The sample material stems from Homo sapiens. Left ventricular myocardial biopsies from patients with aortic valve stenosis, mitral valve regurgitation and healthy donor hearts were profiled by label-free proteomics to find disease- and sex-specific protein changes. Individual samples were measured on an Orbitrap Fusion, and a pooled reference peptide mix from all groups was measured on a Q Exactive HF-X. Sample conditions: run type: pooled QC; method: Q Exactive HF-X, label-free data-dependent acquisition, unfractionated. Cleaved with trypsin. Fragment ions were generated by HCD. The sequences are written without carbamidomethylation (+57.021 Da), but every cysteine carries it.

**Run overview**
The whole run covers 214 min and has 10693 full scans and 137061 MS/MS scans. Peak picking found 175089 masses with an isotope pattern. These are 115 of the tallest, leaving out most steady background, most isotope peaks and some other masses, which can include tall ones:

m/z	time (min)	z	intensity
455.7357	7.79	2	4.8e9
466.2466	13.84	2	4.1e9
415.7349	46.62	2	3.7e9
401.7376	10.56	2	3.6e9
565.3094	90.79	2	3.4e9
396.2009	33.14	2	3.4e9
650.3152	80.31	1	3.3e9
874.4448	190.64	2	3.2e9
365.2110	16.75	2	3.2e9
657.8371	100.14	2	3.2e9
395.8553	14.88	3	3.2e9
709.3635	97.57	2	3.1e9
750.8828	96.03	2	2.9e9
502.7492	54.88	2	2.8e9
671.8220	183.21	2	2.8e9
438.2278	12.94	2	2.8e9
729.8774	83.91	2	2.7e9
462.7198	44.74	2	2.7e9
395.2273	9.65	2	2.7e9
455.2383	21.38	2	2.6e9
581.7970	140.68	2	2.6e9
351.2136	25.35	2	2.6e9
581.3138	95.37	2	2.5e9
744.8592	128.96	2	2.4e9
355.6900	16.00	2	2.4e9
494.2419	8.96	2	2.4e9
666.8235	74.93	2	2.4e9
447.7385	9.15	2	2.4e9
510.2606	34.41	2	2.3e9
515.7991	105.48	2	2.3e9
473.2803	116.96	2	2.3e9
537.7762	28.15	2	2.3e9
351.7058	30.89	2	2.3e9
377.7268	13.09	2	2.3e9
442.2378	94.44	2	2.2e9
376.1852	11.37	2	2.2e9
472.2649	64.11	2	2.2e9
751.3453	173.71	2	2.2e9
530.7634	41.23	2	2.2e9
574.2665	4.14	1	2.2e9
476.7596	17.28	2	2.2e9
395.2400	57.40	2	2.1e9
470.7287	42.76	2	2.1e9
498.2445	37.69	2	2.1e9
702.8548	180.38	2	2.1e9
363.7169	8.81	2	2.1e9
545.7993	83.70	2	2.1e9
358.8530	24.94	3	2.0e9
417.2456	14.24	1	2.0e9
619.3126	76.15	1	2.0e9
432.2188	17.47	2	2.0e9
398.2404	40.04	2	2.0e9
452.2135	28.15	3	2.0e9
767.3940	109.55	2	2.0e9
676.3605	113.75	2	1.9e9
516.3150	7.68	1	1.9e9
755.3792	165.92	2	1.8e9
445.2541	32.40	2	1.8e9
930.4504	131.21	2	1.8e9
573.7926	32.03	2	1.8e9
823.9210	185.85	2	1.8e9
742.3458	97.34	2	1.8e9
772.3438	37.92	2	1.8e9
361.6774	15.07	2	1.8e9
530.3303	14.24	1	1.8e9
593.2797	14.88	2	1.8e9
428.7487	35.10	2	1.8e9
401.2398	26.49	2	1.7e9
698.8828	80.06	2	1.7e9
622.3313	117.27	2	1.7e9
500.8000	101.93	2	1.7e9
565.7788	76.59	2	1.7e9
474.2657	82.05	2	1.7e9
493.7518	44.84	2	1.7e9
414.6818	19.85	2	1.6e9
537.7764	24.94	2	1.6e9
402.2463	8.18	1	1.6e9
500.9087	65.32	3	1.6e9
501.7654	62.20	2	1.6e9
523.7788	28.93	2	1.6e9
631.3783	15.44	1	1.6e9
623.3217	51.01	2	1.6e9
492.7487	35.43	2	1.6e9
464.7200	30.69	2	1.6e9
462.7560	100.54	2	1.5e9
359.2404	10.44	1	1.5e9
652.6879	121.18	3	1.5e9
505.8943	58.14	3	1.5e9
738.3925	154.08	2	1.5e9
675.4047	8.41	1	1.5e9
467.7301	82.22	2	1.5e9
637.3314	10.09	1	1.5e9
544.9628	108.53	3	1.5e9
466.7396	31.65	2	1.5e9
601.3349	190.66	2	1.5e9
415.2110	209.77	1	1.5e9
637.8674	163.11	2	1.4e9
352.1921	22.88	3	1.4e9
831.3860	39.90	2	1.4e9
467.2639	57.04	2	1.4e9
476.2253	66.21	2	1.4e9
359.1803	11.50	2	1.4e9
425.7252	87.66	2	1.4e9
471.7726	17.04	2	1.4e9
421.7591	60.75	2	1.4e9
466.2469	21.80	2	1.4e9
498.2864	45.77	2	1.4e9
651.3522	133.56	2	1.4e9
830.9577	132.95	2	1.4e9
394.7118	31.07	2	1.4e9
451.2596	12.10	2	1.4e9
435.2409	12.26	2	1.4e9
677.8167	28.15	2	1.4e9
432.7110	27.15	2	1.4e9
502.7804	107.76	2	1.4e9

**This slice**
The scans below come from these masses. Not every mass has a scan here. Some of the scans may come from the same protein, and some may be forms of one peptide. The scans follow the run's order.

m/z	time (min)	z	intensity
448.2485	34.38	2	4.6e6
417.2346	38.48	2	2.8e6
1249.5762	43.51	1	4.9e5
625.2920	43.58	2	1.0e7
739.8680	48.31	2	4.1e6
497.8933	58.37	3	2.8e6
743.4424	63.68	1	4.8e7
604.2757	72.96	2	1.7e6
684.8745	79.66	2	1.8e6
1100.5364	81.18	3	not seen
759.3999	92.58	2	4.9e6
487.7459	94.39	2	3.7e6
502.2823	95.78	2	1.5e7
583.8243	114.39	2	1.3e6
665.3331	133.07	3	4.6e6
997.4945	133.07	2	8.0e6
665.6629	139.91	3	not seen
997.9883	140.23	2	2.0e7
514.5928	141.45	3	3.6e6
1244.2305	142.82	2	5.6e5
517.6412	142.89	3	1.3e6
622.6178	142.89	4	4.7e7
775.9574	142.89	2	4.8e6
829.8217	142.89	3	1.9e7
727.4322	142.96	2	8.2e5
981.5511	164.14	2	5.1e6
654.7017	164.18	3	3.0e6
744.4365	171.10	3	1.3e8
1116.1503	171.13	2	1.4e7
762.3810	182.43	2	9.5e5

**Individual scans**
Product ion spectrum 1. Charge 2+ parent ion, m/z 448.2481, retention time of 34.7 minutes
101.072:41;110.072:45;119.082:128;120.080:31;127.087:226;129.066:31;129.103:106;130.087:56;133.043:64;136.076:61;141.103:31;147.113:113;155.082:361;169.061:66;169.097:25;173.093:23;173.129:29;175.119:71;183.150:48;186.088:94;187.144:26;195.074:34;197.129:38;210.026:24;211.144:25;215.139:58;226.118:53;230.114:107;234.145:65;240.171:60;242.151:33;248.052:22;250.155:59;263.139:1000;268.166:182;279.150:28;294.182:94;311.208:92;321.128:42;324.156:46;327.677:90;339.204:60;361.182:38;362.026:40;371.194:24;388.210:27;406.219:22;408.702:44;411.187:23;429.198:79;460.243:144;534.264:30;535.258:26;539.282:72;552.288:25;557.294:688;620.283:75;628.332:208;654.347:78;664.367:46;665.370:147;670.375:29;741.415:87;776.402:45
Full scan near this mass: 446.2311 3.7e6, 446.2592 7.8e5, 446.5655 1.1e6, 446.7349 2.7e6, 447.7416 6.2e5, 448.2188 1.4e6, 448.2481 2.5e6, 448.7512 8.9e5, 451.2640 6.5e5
Sequences that fit:
#1 GPLAPPESK 0.99
Protein: Nascent polypeptide-associated complex subunit alpha, muscle-specific form (NACA, E9PAV3)
Fragment ions:
557.294: y_5
155.082: b_2
127.087: a_2
628.332: y_6
268.166: b_3
460.243: y_4
147.113: y_1
129.103: y_1-H2O
311.208: a_4
741.415: y_7
539.282: y_5-H2O
234.145: y_2
240.171: a_3
339.204: b_4
250.155: b_3-H2O
130.087: y_1-NH3
183.150: int. PL-CO
324.156: int. PPE
141.103: int. AP-CO
279.150: y_5^2
211.144: int. PL
169.097: int. AP
411.187: int. PPES

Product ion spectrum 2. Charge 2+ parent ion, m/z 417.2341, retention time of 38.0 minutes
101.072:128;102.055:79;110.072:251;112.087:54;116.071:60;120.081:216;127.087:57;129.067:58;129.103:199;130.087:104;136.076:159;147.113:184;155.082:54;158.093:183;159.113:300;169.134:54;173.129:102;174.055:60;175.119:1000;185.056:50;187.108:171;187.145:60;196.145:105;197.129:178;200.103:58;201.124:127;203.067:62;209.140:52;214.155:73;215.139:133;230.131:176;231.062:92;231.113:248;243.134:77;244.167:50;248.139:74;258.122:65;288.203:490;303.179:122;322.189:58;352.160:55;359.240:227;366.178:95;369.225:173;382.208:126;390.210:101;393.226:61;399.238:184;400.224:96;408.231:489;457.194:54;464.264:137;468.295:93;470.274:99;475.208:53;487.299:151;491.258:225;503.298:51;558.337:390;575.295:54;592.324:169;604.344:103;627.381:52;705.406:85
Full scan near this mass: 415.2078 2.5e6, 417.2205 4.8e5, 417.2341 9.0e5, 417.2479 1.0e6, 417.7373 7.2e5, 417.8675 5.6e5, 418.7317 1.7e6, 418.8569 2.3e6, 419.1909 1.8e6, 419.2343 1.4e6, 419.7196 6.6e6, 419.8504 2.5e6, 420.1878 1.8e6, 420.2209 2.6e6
Sequences that fit:
#1 QFAQALR 0.98
Protein: 6-phosphofructo-2-kinase/fructose-2,6-bisphosphatase 2 (PFKFB2, O60825)
Fragment ions:
175.119: y_1
288.203: y_2
408.231: parent-H2O^2
558.337: y_5
359.240: y_3
120.081: immonium F
158.093: y_1-NH3
487.299: y_4
101.072: a_1
470.274: y_4-NH3
705.406: y_6
248.139: a_2
258.122: b_2-H2O
112.087: immonium R-NH3

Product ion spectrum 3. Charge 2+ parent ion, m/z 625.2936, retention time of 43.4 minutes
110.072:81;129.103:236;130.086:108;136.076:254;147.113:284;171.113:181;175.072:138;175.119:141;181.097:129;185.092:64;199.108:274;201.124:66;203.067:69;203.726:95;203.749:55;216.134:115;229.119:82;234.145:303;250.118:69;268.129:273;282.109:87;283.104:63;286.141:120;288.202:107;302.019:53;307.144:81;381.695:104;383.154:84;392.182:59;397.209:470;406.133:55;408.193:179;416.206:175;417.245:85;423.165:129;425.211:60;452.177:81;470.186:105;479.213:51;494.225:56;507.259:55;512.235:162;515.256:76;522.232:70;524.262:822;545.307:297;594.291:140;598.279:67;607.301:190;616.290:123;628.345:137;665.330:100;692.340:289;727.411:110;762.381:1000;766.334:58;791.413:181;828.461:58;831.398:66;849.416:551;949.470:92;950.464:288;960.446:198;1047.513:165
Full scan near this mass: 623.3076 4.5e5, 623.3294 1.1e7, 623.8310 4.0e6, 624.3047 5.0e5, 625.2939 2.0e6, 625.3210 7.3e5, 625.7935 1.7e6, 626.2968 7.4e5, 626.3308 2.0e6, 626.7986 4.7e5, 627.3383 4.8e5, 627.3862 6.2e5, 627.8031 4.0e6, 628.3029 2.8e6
Sequences that fit:
#1 DSPTSPASVTCK 0.99
Protein: Nascent polypeptide-associated complex subunit alpha, muscle-specific form (NACA, E9PAV3)
Fragment ions:
762.381: y_7
524.262: y_10^2
849.416: y_8
950.464: y_9
147.113: y_1
199.108: int. PT
268.129: int. SPT-H2O
129.103: y_1-H2O
171.113: int. PT-CO
408.193: y_3
416.206: y_8-H2O^2
1047.513: y_10
594.291: y_5
175.072: a_2
181.097: int. PT-H2O
616.290: parent-H2O^2
286.141: int. SPT
130.086: y_1-NH3
470.186: b_5-H2O
381.695: y_7^2
665.330: y_6
282.109: b_3-H2O
383.154: b_4-H2O
307.144: y_2
515.256: y_10-H2O^2
203.067: b_2
831.398: y_8-H2O
201.124: int. VT
185.092: int. SP
425.211: y_8^2
507.259: y_4

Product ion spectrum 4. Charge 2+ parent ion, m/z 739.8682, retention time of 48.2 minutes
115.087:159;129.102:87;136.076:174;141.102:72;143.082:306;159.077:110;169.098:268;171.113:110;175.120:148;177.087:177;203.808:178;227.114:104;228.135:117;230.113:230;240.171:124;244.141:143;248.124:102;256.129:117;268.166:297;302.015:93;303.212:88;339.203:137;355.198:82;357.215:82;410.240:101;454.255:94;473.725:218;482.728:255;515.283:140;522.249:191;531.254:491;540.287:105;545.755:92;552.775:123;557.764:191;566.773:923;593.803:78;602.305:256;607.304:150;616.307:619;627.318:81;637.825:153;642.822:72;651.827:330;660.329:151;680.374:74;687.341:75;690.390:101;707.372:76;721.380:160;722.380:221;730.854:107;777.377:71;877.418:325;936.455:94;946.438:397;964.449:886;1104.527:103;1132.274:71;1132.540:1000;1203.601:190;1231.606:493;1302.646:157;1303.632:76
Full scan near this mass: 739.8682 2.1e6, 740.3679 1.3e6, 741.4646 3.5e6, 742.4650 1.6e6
Sequences that fit:
#1 SRPQASSYSPAVAAS 0.99
Protein: a variant or close relative of LIM domain-binding protein 3 (LDB3, O75112)
Fragment ions:
1132.540: b_11
566.773: b_11^2
964.449: b_9
616.307: b_12^2
1231.606: b_12
531.254: b_10^2
946.438: b_9-H2O
651.827: b_13^2
877.418: b_8
143.082: int. AA
268.166: int. PAV
169.098: int. PA
482.728: b_9^2
230.113: y_3-H2O
473.725: b_9-H2O^2
557.764: b_11-H2O^2
522.249: b_10-H2O^2
177.087: y_2
136.076: immonium Y
115.087: int. AA-CO
1302.646: b_13
607.304: b_12-H2O^2
244.141: b_2
515.283: y_6
339.203: int. PAVA
256.129: int. SPA
171.113: int. AV
159.077: y_2-H2O
730.854: parent-H2O^2
540.287: b_5
227.114: b_2-NH3
248.124: y_3
410.240: int. PAVAA
936.455: a_9
355.198: int. SPAV
627.318: b_6
687.341: b_14^2
141.102: int. PA-CO
642.822: b_13-H2O^2

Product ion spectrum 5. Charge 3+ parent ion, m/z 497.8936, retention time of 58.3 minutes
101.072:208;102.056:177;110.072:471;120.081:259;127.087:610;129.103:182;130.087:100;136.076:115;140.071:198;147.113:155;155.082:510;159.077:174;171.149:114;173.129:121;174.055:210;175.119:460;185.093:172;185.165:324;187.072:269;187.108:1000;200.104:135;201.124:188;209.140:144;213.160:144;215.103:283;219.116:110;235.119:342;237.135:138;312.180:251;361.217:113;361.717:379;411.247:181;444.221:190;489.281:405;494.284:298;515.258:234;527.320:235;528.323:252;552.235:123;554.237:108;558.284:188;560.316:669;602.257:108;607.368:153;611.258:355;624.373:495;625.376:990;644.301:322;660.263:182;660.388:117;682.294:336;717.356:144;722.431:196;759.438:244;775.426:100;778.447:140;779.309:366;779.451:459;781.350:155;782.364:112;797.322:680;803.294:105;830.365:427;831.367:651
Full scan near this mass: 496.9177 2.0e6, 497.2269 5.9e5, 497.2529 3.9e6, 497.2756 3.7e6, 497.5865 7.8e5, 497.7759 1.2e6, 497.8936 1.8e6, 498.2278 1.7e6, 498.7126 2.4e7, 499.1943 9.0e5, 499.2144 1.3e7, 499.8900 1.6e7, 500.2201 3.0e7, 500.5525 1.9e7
Sequences that fit:
#1 QTSDGNW[Dioxidation]LM[Oxidation]VHR 0.35
Protein: Copine-3 (CPNE3, O75131), if the peptide is right
Fragment ions:
110.072: immonium H
175.119: y_1
494.284: y_4-CH4SO
312.180: y_2
101.072: a_1
558.284: y_4
411.247: y_3
607.368: y_5-CH4SO
803.294: b_7-H2O

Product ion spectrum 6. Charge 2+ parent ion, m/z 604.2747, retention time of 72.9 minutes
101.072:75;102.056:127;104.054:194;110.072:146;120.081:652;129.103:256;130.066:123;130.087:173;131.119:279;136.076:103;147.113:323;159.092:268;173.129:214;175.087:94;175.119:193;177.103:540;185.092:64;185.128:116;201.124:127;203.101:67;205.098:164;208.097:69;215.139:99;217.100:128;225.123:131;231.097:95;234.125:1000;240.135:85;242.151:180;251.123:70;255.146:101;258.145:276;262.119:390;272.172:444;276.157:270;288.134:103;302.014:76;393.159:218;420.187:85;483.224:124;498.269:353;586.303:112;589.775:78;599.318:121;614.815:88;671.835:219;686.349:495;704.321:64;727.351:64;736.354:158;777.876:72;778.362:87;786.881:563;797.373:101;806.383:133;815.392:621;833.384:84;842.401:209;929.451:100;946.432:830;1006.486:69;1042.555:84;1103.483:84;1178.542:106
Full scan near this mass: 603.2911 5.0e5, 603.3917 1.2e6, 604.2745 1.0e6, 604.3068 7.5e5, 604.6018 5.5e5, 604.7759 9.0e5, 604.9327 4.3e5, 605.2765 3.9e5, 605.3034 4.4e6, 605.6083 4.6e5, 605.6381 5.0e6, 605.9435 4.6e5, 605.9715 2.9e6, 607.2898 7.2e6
Sequences that fit:
#1 NFMESTPEPR 0.99
Protein: Band 4.1-like protein 2 (EPB41L2, O43491)
Fragment ions:
234.125: a_2
946.432: y_8
120.081: immonium F
815.392: y_7
686.349: y_6
272.172: y_2
262.119: b_2
498.269: y_4
393.159: b_3
104.054: immonium M
175.119: y_1
102.056: immonium E
599.318: y_5
797.373: y_7-H2O
255.146: y_2-NH3

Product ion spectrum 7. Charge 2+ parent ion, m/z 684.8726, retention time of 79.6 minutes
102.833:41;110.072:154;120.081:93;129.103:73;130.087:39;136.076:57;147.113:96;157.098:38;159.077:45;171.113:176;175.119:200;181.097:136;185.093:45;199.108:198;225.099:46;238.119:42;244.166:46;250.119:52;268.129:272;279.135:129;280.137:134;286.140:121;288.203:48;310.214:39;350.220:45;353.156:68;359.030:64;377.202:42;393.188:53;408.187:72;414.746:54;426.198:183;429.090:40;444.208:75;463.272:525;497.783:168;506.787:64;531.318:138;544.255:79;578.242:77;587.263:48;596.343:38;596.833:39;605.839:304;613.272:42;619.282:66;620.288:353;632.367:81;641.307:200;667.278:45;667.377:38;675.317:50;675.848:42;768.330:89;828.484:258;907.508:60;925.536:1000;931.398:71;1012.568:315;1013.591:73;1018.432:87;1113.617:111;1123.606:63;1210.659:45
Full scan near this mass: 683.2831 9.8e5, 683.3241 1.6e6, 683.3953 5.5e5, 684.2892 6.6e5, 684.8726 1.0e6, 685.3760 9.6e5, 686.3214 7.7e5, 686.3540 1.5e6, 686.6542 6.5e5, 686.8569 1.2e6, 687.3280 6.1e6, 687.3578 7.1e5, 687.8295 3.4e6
Sequences that fit:
#1 GTPTSPPVTPSSLK 0.99
Protein: Nascent polypeptide-associated complex subunit alpha, muscle-specific form (NACA, E9PAV3)
Fragment ions:
925.536: y_9
463.272: y_9^2
1012.568: y_10
605.839: y_12^2
268.129: int. PTS-H2O
828.484: y_8
199.108: int. TP
426.198: b_5-H2O
171.113: int. TP-CO
497.783: y_10-H2O^2
531.318: y_5
181.097: int. TP-H2O
286.140: int. PTS
1113.617: y_11
147.113: y_1
632.367: y_6
444.208: b_5
129.103: y_1-H2O
506.787: y_10^2
414.746: y_8^2
1210.659: y_12
159.077: b_2
185.093: int. SP
238.119: b_3-H2O
596.833: y_12-H2O^2
130.087: y_1-NH3
157.098: int. SP-CO

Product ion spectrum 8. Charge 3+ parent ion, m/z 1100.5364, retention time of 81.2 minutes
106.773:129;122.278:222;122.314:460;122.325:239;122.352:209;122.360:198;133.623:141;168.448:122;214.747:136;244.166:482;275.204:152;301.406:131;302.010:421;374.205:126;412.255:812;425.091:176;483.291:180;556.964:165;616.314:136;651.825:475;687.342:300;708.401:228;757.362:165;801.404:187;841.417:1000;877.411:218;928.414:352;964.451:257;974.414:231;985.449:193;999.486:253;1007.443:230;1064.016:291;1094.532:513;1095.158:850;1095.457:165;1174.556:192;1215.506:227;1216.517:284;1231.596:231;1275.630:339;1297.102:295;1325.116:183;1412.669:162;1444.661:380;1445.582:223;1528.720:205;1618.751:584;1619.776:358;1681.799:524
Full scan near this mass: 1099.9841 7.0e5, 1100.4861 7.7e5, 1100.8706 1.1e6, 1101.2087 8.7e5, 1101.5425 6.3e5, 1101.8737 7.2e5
Against scan 4, the neutral mass is about 1820.87 Da heavier. Recurring here: that scan's b_8, b_9, b_12, b_12^2, b_13^2 and b_14^2.
Sequences that fit:
#1 SRPQASSYSPAVAASSAPATHTSYSEGPAAPAPK 0.90
Protein: a variant or close relative of LIM domain-binding protein 3 (LDB3, O75112)
Fragment ions:
841.417: y_17^2
412.255: y_4
1618.751: b_17
1681.799: y_17
1094.532: parent-H2O^3
244.166: y_2
651.825: b_13^2
1444.661: b_30^2
1275.630: y_13
687.342: b_14^2
964.451: b_9
999.486: y_21^2
1231.596: b_12
708.401: y_8
877.411: b_8
1528.720: b_32^2
1174.556: y_12
1325.116: b_27^2
483.291: y_5
757.362: y_15^2
1412.669: y_14
616.314: b_12^2

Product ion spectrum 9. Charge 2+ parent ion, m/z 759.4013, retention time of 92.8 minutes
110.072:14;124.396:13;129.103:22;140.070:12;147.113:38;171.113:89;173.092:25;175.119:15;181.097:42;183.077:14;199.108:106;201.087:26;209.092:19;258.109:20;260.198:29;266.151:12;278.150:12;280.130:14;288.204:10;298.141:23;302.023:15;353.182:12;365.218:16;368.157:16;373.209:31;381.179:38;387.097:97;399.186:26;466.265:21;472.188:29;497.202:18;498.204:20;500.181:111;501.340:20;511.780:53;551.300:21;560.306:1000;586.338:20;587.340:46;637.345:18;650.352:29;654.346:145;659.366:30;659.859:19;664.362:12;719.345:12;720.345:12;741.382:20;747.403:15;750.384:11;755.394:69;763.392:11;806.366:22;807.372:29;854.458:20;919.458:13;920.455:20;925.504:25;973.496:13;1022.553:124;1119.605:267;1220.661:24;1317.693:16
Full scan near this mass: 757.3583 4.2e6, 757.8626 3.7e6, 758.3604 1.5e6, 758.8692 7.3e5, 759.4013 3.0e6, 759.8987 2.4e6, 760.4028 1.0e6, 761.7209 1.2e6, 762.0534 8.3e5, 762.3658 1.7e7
Sequences that fit:
#1 EAPTPPAVTPPSPEK 0.90
Protein: Nascent polypeptide-associated complex subunit alpha, muscle-specific form (NACA, E9PAV3)
Fragment ions:
560.306: y_11^2
1119.605: y_11
654.346: y_6
1022.553: y_10
199.108: int. PT
171.113: int. AV
755.394: y_7
511.780: y_10^2
181.097: int. PT-H2O
381.179: b_4-H2O
147.113: y_1
373.209: y_3
650.352: y_13-H2O^2
399.186: b_4
201.087: b_2
173.092: a_2
925.504: y_9
1220.661: y_12
298.141: b_3
129.103: y_1-H2O
551.300: y_11-H2O^2
466.265: int. PPAVT
854.458: y_8
365.218: int. PPAV
183.077: b_2-H2O
280.130: b_3-H2O
266.151: int. PPA
763.392: b_8

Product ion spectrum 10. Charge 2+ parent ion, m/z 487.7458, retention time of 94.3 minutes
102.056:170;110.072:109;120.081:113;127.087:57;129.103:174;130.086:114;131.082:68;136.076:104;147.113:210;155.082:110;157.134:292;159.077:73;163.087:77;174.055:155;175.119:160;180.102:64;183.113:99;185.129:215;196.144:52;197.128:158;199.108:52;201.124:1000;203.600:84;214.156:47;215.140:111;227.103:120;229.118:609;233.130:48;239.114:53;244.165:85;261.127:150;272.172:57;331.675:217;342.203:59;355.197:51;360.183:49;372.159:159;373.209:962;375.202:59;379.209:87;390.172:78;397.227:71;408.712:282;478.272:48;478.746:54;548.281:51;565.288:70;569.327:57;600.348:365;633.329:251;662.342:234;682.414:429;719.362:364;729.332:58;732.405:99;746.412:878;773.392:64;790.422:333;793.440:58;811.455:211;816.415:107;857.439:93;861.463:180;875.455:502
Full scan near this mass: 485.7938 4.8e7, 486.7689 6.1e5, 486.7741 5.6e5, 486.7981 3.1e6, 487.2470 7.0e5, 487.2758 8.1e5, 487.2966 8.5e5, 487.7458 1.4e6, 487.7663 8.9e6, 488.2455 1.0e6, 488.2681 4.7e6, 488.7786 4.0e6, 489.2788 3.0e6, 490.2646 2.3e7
Sequences that fit:
#1 TGPGPWGFR 0.99
Protein: LIM domain-binding protein 3 (LDB3, O75112)
Fragment ions:
719.362: y_6
408.712: y_7^2
662.342: y_5
331.675: y_5^2
175.119: y_1
120.081: immonium F
816.415: y_7
379.209: y_3
159.077: b_2
565.288: y_4
131.082: a_2
360.183: y_6^2

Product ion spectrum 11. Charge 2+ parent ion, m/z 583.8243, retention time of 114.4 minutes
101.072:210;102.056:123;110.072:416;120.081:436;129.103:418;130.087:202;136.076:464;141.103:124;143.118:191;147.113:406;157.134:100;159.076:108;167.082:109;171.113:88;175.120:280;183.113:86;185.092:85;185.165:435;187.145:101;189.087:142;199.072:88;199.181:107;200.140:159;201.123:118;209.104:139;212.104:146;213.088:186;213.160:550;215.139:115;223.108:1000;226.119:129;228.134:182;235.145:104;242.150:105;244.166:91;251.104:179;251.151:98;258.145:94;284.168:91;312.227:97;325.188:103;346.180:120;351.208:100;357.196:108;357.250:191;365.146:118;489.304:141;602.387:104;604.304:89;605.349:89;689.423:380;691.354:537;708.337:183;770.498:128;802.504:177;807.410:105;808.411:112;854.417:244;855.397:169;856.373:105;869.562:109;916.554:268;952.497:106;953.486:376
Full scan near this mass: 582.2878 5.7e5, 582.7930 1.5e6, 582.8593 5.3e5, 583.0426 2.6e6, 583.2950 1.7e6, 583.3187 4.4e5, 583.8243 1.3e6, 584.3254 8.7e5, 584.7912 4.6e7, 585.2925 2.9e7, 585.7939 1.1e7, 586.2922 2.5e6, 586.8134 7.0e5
Sequences that fit:
#1 SYNLSLTLQK 0.99
Protein: LIM domain-binding protein 3 (LDB3, O75112)
Fragment ions:
223.108: a_2
136.076: immonium Y
129.103: y_1-H2O
147.113: y_1
689.423: y_6
916.554: y_8
101.072: immonium Q
130.087: y_1-NH3
251.104: b_2
802.504: y_7
489.304: y_4
365.146: b_3
602.387: y_5
258.145: y_2-NH3

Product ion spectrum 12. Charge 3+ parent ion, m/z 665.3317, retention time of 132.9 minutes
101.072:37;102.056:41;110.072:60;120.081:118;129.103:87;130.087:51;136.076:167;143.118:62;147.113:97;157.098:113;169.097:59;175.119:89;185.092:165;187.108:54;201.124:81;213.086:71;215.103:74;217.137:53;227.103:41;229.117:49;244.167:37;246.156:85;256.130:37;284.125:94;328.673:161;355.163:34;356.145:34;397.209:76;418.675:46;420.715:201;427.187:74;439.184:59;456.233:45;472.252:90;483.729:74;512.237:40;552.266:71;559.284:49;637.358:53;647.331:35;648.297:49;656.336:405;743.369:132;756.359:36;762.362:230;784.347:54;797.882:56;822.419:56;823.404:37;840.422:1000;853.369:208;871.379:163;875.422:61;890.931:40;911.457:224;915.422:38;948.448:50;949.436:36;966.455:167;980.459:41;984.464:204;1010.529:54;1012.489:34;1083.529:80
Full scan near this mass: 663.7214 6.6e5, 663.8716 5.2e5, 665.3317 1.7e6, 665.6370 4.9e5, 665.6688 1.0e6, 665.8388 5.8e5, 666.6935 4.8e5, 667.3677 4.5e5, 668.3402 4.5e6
Sequences that fit:
#1 DPALDTNGSLVAPSPSPEAR 0.99
Protein: LIM domain-binding protein 3 (LDB3, O75112)
Fragment ions:
840.422: y_8
656.336: y_6
911.457: y_9
853.369: b_9-H2O
984.464: b_10
420.715: y_8^2
966.455: b_10-H2O
185.092: a_2
871.379: b_9
328.673: y_6^2
743.369: y_7
284.125: b_3
472.252: y_4
175.119: y_1
246.156: y_2
201.124: int. SL
1083.529: b_11
397.209: b_4
213.086: b_2
169.097: int. PA
822.419: y_8-H2O
1010.529: y_10
784.347: b_8
229.117: int. LD
559.284: y_5
456.233: y_9^2
227.103: int. PE
102.056: immonium E
512.237: b_5
256.130: a_3

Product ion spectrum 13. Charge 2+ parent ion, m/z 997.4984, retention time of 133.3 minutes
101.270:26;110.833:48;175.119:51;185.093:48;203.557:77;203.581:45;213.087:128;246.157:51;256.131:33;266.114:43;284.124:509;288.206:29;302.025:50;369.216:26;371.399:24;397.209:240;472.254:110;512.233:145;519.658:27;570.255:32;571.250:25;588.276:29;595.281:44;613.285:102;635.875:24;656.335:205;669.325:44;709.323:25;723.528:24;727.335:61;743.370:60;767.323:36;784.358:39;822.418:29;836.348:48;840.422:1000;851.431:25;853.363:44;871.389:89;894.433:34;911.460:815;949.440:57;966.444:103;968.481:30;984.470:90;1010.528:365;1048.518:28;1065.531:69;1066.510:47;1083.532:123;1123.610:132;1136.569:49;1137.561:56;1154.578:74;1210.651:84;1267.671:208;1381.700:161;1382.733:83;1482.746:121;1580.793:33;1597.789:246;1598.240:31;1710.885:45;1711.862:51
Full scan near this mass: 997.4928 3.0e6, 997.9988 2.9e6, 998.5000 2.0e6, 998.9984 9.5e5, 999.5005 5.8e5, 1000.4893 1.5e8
Same neutral mass as scan 12, at another charge and at about the same time. Recurring here: scan 12's y_1, y_2, y_4, y_6, y_7, y_8, y_9 and y_10.
Sequences that fit:
#1 DPALDTNGSLVAPSPSPEAR 0.99
Protein: LIM domain-binding protein 3 (LDB3, O75112)
Fragment ions:
840.422: y_8
911.460: y_9
284.124: b_3
1010.528: y_10
1597.789: y_16
397.209: b_4
1267.671: y_13
656.335: y_6
1381.700: y_14
512.233: b_5
1123.610: y_11
213.087: b_2
1083.532: b_11
1482.746: y_15
472.254: y_4
966.444: b_10-H2O
613.285: b_6
984.470: b_10
871.389: b_9
1210.651: y_12
1154.578: b_12
1065.531: b_11-H2O
727.335: b_7
743.370: y_7
1137.561: b_12-NH3
175.119: y_1
246.157: y_2
1136.569: b_12-H2O
185.093: a_2
1066.510: b_11-NH3
1710.885: y_17
853.363: b_9-H2O
595.281: b_6-H2O
266.114: b_3-H2O
784.358: b_8
767.323: b_8-NH3
894.433: y_9-NH3
256.131: a_3
822.418: y_8-H2O
369.216: a_4
709.323: b_7-H2O

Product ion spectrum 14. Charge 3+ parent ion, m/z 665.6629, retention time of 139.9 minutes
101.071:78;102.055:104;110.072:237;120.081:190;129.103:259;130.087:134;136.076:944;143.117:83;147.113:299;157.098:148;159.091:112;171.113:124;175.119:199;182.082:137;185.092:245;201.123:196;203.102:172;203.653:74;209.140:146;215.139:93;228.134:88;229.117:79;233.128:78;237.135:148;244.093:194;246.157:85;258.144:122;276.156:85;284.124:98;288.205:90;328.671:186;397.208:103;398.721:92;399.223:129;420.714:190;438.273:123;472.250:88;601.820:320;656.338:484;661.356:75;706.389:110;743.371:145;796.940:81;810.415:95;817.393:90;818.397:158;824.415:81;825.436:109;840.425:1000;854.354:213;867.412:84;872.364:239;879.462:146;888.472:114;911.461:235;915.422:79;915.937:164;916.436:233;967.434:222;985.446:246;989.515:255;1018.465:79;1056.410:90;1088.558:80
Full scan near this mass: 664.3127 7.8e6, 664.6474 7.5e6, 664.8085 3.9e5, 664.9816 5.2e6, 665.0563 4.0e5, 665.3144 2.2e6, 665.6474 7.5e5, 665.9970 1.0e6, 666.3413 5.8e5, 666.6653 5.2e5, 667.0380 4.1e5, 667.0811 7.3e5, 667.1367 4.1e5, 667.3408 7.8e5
Compared with scan 13, this peptide measures about 0.98 Da heavier. Shared peaks include scan 13's b_4, y_1, y_2, y_4, y_6, y_7, y_8 and y_9. Moved by the same mass: scan 13's b_9 to 872.364, b_10 to 985.446.
Sequences that fit:
#1 DPALDTN[Deamidated]GSLVAPSPSPEAR 0.90
Protein: LIM domain-binding protein 3 (LDB3, O75112)
Fragment ions:
840.425: y_8
656.338: y_6
985.446: b_10
185.092: a_2
872.364: b_9
911.461: y_9
967.434: b_10-H2O
854.354: b_9-H2O
175.119: y_1
420.714: y_8^2
328.671: y_6^2
743.371: y_7
258.144: int. GSL
102.055: immonium E
397.208: b_4
284.124: b_3
472.250: y_4
246.157: y_2

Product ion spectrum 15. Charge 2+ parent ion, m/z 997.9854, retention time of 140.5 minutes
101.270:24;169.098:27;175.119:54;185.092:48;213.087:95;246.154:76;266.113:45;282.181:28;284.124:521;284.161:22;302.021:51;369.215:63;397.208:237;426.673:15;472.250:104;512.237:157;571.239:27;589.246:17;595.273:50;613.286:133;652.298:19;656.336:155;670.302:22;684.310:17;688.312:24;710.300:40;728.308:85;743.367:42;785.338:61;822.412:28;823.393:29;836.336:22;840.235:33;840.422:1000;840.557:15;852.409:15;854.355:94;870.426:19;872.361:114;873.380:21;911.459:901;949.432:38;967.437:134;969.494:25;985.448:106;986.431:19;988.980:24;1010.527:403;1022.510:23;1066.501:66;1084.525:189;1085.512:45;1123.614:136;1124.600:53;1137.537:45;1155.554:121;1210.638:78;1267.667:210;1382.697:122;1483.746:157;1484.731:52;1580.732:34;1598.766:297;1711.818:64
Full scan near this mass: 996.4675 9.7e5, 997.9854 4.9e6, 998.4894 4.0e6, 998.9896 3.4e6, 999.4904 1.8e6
Same neutral mass as scan 14, in a different charge state. The peaks in common include scan 14's b_10, y_1, y_2, y_4, y_6, y_7, y_8 and y_9.
Sequences that fit:
#1 DPALDTN[Deamidated]GSLVAPSPSPEAR 0.99
Protein: LIM domain-binding protein 3 (LDB3, O75112)
Fragment ions:
840.422: y_8
911.459: y_9
284.124: b_3
1010.527: y_10
1598.766: y_16
397.208: b_4
1267.667: y_13
1084.525: b_11
512.237: b_5
1483.746: y_15
656.336: y_6
1123.614: y_11
967.437: b_10-H2O
613.286: b_6
1382.697: y_14
1155.554: b_12
872.361: b_9
985.448: b_10
472.250: y_4
213.087: b_2
854.355: b_9-H2O
728.308: b_7
1210.638: y_12
246.154: y_2
1066.501: b_11-H2O
369.215: a_4
785.338: b_8
175.119: y_1
595.273: b_6-H2O
185.092: a_2
266.113: b_3-H2O
1137.537: b_12-H2O
743.367: y_7
710.300: b_7-H2O
823.393: y_8-NH3
282.181: int. PAL
822.412: y_8-H2O
169.098: int. PA
988.980: parent-H2O^2

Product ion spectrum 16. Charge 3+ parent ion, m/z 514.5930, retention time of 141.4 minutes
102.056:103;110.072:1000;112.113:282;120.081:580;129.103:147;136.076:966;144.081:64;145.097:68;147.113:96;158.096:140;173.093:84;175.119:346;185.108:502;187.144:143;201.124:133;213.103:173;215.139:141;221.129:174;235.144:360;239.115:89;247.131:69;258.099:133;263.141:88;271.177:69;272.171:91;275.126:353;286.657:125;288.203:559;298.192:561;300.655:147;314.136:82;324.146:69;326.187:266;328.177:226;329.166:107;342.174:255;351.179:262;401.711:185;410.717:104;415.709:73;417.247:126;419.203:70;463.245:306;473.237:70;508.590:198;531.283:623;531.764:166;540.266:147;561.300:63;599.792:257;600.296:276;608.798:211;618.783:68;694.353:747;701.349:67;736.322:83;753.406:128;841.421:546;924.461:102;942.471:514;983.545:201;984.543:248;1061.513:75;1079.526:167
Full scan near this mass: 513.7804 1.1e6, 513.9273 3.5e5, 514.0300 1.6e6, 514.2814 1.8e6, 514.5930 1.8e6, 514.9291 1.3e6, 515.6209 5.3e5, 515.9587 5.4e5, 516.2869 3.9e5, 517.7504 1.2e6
Sequences that fit:
#1 IWYHTFYNELR 0.90
Protein: Beta-actin-like protein 2 (ACTBL2, Q562R1)
Fragment ions:
110.072: immonium H
136.076: immonium Y
694.353: y_5
531.283: y_4
120.081: immonium F
288.203: y_2
841.421: y_6
942.471: y_7
175.119: y_1
600.296: b_4
351.179: b_5^2
342.174: b_5-H2O^2
508.590: parent-H2O^3
1079.526: y_8
540.266: y_8^2
300.655: b_4^2
417.247: y_3
102.056: immonium E
924.461: y_7-H2O
272.171: a_2
239.115: int. HT
1061.513: y_8-H2O
415.709: b_6-H2O^2
271.177: y_2-NH3
618.783: b_9-H2O^2
701.349: b_5

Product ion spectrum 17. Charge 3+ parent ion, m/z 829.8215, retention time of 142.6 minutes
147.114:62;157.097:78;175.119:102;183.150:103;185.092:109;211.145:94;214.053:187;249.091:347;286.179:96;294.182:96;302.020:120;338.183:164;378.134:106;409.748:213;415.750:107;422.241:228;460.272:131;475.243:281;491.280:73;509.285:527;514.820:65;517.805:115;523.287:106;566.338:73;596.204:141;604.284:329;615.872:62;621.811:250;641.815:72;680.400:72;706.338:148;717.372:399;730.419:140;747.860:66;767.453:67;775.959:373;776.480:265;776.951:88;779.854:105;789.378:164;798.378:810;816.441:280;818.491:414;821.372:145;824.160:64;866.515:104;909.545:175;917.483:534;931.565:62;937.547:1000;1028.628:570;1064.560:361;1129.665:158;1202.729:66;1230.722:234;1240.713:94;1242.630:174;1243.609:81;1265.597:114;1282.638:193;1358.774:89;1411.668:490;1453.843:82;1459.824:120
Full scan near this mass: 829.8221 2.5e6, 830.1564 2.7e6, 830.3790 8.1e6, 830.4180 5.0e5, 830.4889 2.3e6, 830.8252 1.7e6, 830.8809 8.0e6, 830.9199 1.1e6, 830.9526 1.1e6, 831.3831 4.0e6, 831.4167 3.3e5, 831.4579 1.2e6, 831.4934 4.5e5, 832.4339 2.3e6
Sequences that fit:
#1 RPIPISTTAPPVQTPLPVIPHQK 0.98
Protein: LIM domain-binding protein 3 (LDB3, O75112)
Fragment ions:
937.547: b_9
1028.628: y_9
509.285: y_4
818.491: y_7
775.959: y_14^2
1230.722: b_12
422.241: int. PPVQ
409.748: y_7^2
1129.665: y_10
730.419: b_14^2
460.272: b_9-H2O^2
1459.824: b_14
517.805: b_10^2
523.287: int. PPVQT
866.515: b_8
175.119: b_3-H2O^2
294.182: int. PPV
1240.713: y_11-NH3
1358.774: b_13
1453.843: y_13
566.338: b_11^2
767.453: y_14-NH3^2
1202.729: a_12
514.820: y_9^2
824.160: parent-NH3^3
615.872: b_12^2
931.565: y_8
147.114: y_1

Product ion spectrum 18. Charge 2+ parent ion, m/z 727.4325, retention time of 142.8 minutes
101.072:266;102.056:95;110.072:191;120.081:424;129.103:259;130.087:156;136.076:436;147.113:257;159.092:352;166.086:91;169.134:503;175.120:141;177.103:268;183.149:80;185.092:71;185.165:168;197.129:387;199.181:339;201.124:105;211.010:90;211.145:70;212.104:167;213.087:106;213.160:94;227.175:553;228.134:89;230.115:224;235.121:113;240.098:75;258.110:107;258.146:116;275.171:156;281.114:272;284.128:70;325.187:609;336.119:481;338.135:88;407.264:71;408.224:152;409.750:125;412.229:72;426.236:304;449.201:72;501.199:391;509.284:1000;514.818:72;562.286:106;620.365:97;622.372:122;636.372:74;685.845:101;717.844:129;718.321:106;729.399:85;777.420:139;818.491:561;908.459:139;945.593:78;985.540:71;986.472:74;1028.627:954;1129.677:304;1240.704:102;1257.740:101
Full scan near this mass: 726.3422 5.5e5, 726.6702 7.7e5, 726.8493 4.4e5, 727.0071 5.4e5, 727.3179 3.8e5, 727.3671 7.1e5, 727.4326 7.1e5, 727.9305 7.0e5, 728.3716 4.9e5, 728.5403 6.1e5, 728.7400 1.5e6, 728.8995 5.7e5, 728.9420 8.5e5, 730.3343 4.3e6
Against scan 17, the neutral mass is about 1033.59 Da lighter. Shared peaks include scan 17's y_1, y_4, y_7, y_7^2, y_9, y_9^2 and y_10. Moved by the same mass: scan 17's b_12 to 197.129 (b_2 here), b_13 to 325.187 (b_3 here), b_14 to 426.236 (b_4 here).
Sequences that fit:
#1 PVQTPLPVIPHQK 0.99
Protein: LIM domain-binding protein 3 (LDB3, O75112)
Fragment ions:
509.284: y_4
1028.627: y_9
325.187: b_3
818.491: y_7
169.134: a_2
197.129: b_2
426.236: b_4
1129.677: y_10
101.072: immonium Q
129.103: y_1-H2O
147.113: y_1
230.115: int. QT
110.072: immonium H
185.165: int. VI-CO
212.104: int. QT-H2O
130.087: y_1-NH3
275.171: y_2
408.224: b_4-H2O
409.750: y_7^2
622.372: y_5
258.146: y_2-NH3
235.121: int. PH
1240.704: y_11-NH3
1257.740: y_11
620.365: y_11-H2O^2
213.160: int. VI
228.134: int. VQ
183.149: int. PL-CO
636.372: b_6
514.818: y_9^2
412.229: y_3
407.264: int. PLPV
211.145: int. PL

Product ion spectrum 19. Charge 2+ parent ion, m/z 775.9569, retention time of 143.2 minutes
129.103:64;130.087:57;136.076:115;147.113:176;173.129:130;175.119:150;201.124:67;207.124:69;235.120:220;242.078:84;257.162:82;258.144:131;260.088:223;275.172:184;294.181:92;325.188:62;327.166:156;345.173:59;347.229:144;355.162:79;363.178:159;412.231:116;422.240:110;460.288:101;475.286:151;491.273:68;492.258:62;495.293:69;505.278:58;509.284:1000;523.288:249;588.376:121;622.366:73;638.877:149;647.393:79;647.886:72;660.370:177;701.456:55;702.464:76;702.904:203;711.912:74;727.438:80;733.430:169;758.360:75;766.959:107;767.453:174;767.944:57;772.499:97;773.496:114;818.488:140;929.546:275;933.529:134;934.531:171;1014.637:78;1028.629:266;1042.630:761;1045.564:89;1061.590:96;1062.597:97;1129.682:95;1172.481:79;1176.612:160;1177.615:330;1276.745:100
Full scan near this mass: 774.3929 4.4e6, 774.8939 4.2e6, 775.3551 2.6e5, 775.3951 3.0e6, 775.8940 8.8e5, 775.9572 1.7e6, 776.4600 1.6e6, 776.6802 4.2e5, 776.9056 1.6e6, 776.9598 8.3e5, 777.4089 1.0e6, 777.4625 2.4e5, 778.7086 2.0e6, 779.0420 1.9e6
Relative to scan 18, the neutral mass is about 97.05 Da heavier. Shared peaks include scan 18's y_1, y_2, y_3, y_4, y_5, y_7, y_9 and y_10. Moved by the same mass: scan 18's b_2 to 294.181 (b_3 here), b_3 to 422.240 (b_4 here), b_4 to 523.288 (b_5 here), b_6 to 733.430 (b_7 here).
Sequences that fit:
#1 PPVQTPLPVIPHQK 0.99
Protein: LIM domain-binding protein 3 (LDB3, O75112)
Fragment ions:
509.284: y_4
1042.630: b_10
929.546: b_9
1028.629: y_9
523.288: b_5
235.120: int. PH
702.904: b_13^2
275.172: y_2
147.113: y_1
767.453: parent-H2O^2 13C
733.430: b_7
363.178: int. PHQ
327.166: int. QTP
638.877: b_12^2
818.488: y_7
258.144: y_2-NH3
412.231: y_3
422.240: b_4
766.959: parent-H2O^2
1276.745: b_12
1129.682: y_10
294.181: b_3
257.162: y_2-H2O
727.438: y_13^2
1014.637: a_10
622.366: y_5
207.124: int. PH-CO
495.293: a_5
491.273: y_4-H2O
129.103: y_1-H2O
492.258: y_4-NH3
325.188: int. PVQ
505.278: b_5-H2O
130.087: y_1-NH3

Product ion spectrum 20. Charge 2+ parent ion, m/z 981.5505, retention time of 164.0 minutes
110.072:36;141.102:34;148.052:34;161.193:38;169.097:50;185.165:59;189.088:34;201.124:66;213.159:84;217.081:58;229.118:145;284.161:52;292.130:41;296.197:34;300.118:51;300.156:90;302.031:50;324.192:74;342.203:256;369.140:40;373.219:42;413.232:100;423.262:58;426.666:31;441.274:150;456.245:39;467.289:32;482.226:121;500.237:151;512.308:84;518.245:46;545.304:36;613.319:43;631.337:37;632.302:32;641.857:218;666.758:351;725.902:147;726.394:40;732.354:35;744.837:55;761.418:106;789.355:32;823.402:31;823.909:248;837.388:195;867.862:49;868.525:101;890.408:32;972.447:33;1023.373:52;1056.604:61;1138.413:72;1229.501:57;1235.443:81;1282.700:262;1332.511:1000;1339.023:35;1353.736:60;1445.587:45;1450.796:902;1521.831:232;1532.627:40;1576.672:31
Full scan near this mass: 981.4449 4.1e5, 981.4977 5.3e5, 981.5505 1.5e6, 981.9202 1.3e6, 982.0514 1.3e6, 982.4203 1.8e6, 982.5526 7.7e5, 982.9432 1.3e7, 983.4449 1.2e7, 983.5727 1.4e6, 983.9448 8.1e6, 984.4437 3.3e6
Sequences that fit:
#1 EVLVAPAPESTPIITAPTR 0.99
Protein: Nascent polypeptide-associated complex subunit alpha, muscle-specific form (NACA, E9PAV3)
Fragment ions:
1450.796: y_14
1282.700: y_12
342.203: b_3
1521.831: y_15
641.857: y_12^2
441.274: b_4
725.902: y_14^2
229.118: b_2
482.226: int. PAPES
761.418: y_15^2
868.525: y_8
213.159: int. VL
512.308: b_5
324.192: b_3-H2O
201.124: a_2
1056.604: y_10
1353.736: y_13
185.165: int. VL-CO
217.081: int. ES
423.262: b_4-H2O
169.097: int. AP
373.219: y_3
545.304: y_5
141.102: int. AP-CO
189.088: int. ST

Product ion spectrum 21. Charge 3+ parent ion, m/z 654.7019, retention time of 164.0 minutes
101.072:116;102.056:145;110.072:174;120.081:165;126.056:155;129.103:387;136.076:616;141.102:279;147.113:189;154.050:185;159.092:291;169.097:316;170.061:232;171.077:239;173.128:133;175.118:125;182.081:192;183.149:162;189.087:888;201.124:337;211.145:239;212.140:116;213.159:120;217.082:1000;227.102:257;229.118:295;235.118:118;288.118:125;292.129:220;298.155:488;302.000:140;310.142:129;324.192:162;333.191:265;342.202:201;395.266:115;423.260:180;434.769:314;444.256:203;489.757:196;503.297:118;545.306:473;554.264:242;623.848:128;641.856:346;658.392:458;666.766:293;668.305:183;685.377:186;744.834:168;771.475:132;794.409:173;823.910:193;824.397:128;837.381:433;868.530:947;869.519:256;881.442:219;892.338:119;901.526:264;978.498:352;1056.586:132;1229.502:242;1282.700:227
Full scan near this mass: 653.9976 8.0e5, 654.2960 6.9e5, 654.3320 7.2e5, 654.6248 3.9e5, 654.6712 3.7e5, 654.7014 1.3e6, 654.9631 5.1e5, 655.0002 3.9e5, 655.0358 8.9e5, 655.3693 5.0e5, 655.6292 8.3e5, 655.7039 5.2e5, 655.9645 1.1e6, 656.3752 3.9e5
Same neutral mass as scan 20, in a different charge state and at about the same time. Shared peaks include scan 20's b_2, b_3, y_5, y_8, y_10, y_12 and y_12^2.
Sequences that fit:
#1 EVLVAPAPESTPIITAPTR 0.99
Protein: Nascent polypeptide-associated complex subunit alpha, muscle-specific form (NACA, E9PAV3)
Fragment ions:
868.530: y_8
545.306: y_5
658.392: y_6
641.856: y_12^2
201.124: a_2
434.769: y_8^2
229.118: b_2
1282.700: y_12
444.256: y_4
342.202: b_3
423.260: b_4-H2O
324.192: b_3-H2O
102.056: a_1
1056.586: y_10
771.475: y_7
175.118: y_1

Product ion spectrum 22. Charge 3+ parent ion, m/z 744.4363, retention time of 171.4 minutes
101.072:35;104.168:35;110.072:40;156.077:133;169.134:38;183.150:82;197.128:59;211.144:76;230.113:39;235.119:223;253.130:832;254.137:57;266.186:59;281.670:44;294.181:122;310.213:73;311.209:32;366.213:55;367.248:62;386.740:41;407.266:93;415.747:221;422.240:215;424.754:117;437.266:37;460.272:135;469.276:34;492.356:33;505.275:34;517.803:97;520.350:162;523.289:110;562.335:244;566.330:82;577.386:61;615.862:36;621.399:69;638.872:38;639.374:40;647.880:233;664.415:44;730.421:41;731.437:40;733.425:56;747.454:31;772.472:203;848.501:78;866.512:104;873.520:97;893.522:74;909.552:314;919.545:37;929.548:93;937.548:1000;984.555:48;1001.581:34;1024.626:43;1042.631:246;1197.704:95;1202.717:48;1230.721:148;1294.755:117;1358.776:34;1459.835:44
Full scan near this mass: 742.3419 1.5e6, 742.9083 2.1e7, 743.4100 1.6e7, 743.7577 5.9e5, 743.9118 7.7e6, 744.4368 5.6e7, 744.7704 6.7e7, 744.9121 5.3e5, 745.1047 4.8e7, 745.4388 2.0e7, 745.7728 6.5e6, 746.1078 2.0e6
Compared with scan 17, the neutral mass is about 256.16 Da lighter. The peaks in common include scan 17's b_9, b_10^2, b_11^2, b_12, b_12^2, b_13, b_14 and b_14^2. Shifted by that mass, divided by the ion's charge: scan 17's y_4 to 253.130 (y_2 here), y_7 to 562.335 (y_5 here), y_7^2 to 281.670 (y_5^2 here), y_9 to 772.472 (y_7 here), y_9^2 to 386.740 (y_7^2 here).
Sequences that fit:
#1 RPIPISTTAPPVQTPLPVIPH 0.99
Protein: LIM domain-binding protein 3 (LDB3, O75112)
Fragment ions:
937.548: b_9
253.130: y_2
909.552: a_9
562.335: y_5
647.880: y_12^2
235.119: y_2-H2O
422.240: int. PPVQ
772.472: y_7
520.350: int. PLPVI
1230.721: b_12
460.272: b_9-H2O^2
156.077: y_1
294.181: int. PPV
424.754: b_8-H2O^2
1294.755: y_12
523.289: int. PPVQT
866.512: b_8
873.520: y_8
517.803: b_10^2
1197.704: y_11
407.266: int. PLPV
566.330: b_11^2
183.150: int. PI-CO
848.501: b_8-H2O
211.144: int. PI
310.213: int. LPV
367.248: b_3
577.386: b_5
197.128: int. PV
366.213: y_3
984.555: y_9-NH3
664.415: b_6
281.670: y_5^2
1459.835: b_14
386.740: y_7^2
730.421: b_14^2
110.072: immonium H
639.374: y_12-NH3^2
230.113: int. QT
638.872: y_12-H2O^2
169.134: int. PV-CO
919.545: b_9-H2O
437.266: y_8^2
615.862: b_12^2
101.072: immonium Q
469.276: b_9^2
1001.581: y_9
1358.776: b_13
747.454: b_7-H2O

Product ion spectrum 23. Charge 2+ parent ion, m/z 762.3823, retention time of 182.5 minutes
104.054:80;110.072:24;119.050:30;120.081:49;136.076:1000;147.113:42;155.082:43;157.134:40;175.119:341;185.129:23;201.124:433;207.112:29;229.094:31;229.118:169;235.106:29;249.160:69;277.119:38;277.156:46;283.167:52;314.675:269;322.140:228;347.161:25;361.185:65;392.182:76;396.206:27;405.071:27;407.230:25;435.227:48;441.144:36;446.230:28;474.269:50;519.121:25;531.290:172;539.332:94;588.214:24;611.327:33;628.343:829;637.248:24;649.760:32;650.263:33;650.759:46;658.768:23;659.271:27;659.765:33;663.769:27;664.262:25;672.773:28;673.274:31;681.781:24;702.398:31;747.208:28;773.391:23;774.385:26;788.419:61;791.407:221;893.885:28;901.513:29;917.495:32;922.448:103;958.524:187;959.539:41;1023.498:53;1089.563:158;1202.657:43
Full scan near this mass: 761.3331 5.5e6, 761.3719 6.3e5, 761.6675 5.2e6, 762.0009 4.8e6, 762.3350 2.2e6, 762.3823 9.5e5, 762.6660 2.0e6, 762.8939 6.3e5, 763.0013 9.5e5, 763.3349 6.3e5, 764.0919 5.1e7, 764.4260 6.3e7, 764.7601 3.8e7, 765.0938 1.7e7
Sequences that fit:
#1 VLSGGSTMYPGIADR 0.99
Protein: Beta-actin-like protein 2 (ACTBL2, Q562R1)
Fragment ions:
136.076: immonium Y
628.343: y_6
201.124: int. LS
175.119: y_1
791.407: y_7
531.290: y_5
922.448: y_8
104.054: immonium M
361.185: y_3
1023.498: y_9
474.269: y_4
155.082: int. PG
157.134: int. IA-CO
396.206: y_7^2
774.385: y_7-NH3
773.391: y_7-H2O
185.129: int. IA

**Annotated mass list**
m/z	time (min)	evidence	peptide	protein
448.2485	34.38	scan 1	GPLAPPESK	NACA
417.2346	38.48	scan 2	QFAQALR	PFKFB2
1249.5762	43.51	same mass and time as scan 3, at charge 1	DSPTSPASVTCK	NACA
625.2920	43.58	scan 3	DSPTSPASVTCK	NACA
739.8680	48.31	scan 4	SRPQASSYSPAVAAS	a variant or close relative of LDB3
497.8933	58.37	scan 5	QTSDGNW[Dioxidation]LM[Oxidation]VHR (only a guess)	CPNE3, if the peptide is right
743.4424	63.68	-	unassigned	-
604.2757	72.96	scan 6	NFMESTPEPR	EPB41L2
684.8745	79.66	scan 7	GTPTSPPVTPSSLK	NACA
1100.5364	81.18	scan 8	SRPQASSYSPAVAASSAPATHTSYSEGPAAPAPK	a variant or close relative of LDB3
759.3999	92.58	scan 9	EAPTPPAVTPPSPEK	NACA
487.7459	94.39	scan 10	TGPGPWGFR	LDB3
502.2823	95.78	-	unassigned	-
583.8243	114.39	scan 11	SYNLSLTLQK	LDB3
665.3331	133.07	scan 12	DPALDTNGSLVAPSPSPEAR	LDB3
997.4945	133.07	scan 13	DPALDTNGSLVAPSPSPEAR	LDB3
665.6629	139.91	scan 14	DPALDTN[Deamidated]GSLVAPSPSPEAR	LDB3
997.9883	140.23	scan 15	DPALDTN[Deamidated]GSLVAPSPSPEAR	LDB3
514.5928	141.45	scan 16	IWYHTFYNELR	ACTBL2
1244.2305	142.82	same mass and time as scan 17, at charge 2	RPIPISTTAPPVQTPLPVIPHQK	LDB3
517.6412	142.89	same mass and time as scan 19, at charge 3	PPVQTPLPVIPHQK	LDB3
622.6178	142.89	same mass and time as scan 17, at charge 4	RPIPISTTAPPVQTPLPVIPHQK	LDB3
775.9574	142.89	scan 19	PPVQTPLPVIPHQK	LDB3
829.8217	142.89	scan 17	RPIPISTTAPPVQTPLPVIPHQK	LDB3
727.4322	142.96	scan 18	PVQTPLPVIPHQK	LDB3
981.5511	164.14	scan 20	EVLVAPAPESTPIITAPTR	NACA
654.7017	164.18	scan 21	EVLVAPAPESTPIITAPTR	NACA
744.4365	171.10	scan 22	RPIPISTTAPPVQTPLPVIPH	LDB3
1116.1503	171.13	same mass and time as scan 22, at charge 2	RPIPISTTAPPVQTPLPVIPH	LDB3
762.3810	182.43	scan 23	VLSGGSTMYPGIADR	ACTBL2

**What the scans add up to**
- Scans 1, 3, 7, 9, 20 and 21: 5 peptides of Nascent polypeptide-associated complex subunit alpha, muscle-specific form (NACA, E9PAV3). These scans cover residues 1612-1626, 1635-1660, 1683-1701 and 1760-1768 of its 2078 residues.
- Scans 4, 8, 10, 11, 12, 13, 14, 15, 17, 18, 19 and 22: 9 peptides of LIM domain-binding protein 3 (LDB3, O75112) or of its close relatives.
- Scans 16 and 23: 2 peptides of Beta-actin-like protein 2 (ACTBL2, Q562R1). These scans cover residues 86-96 and 299-313 of its 376 residues.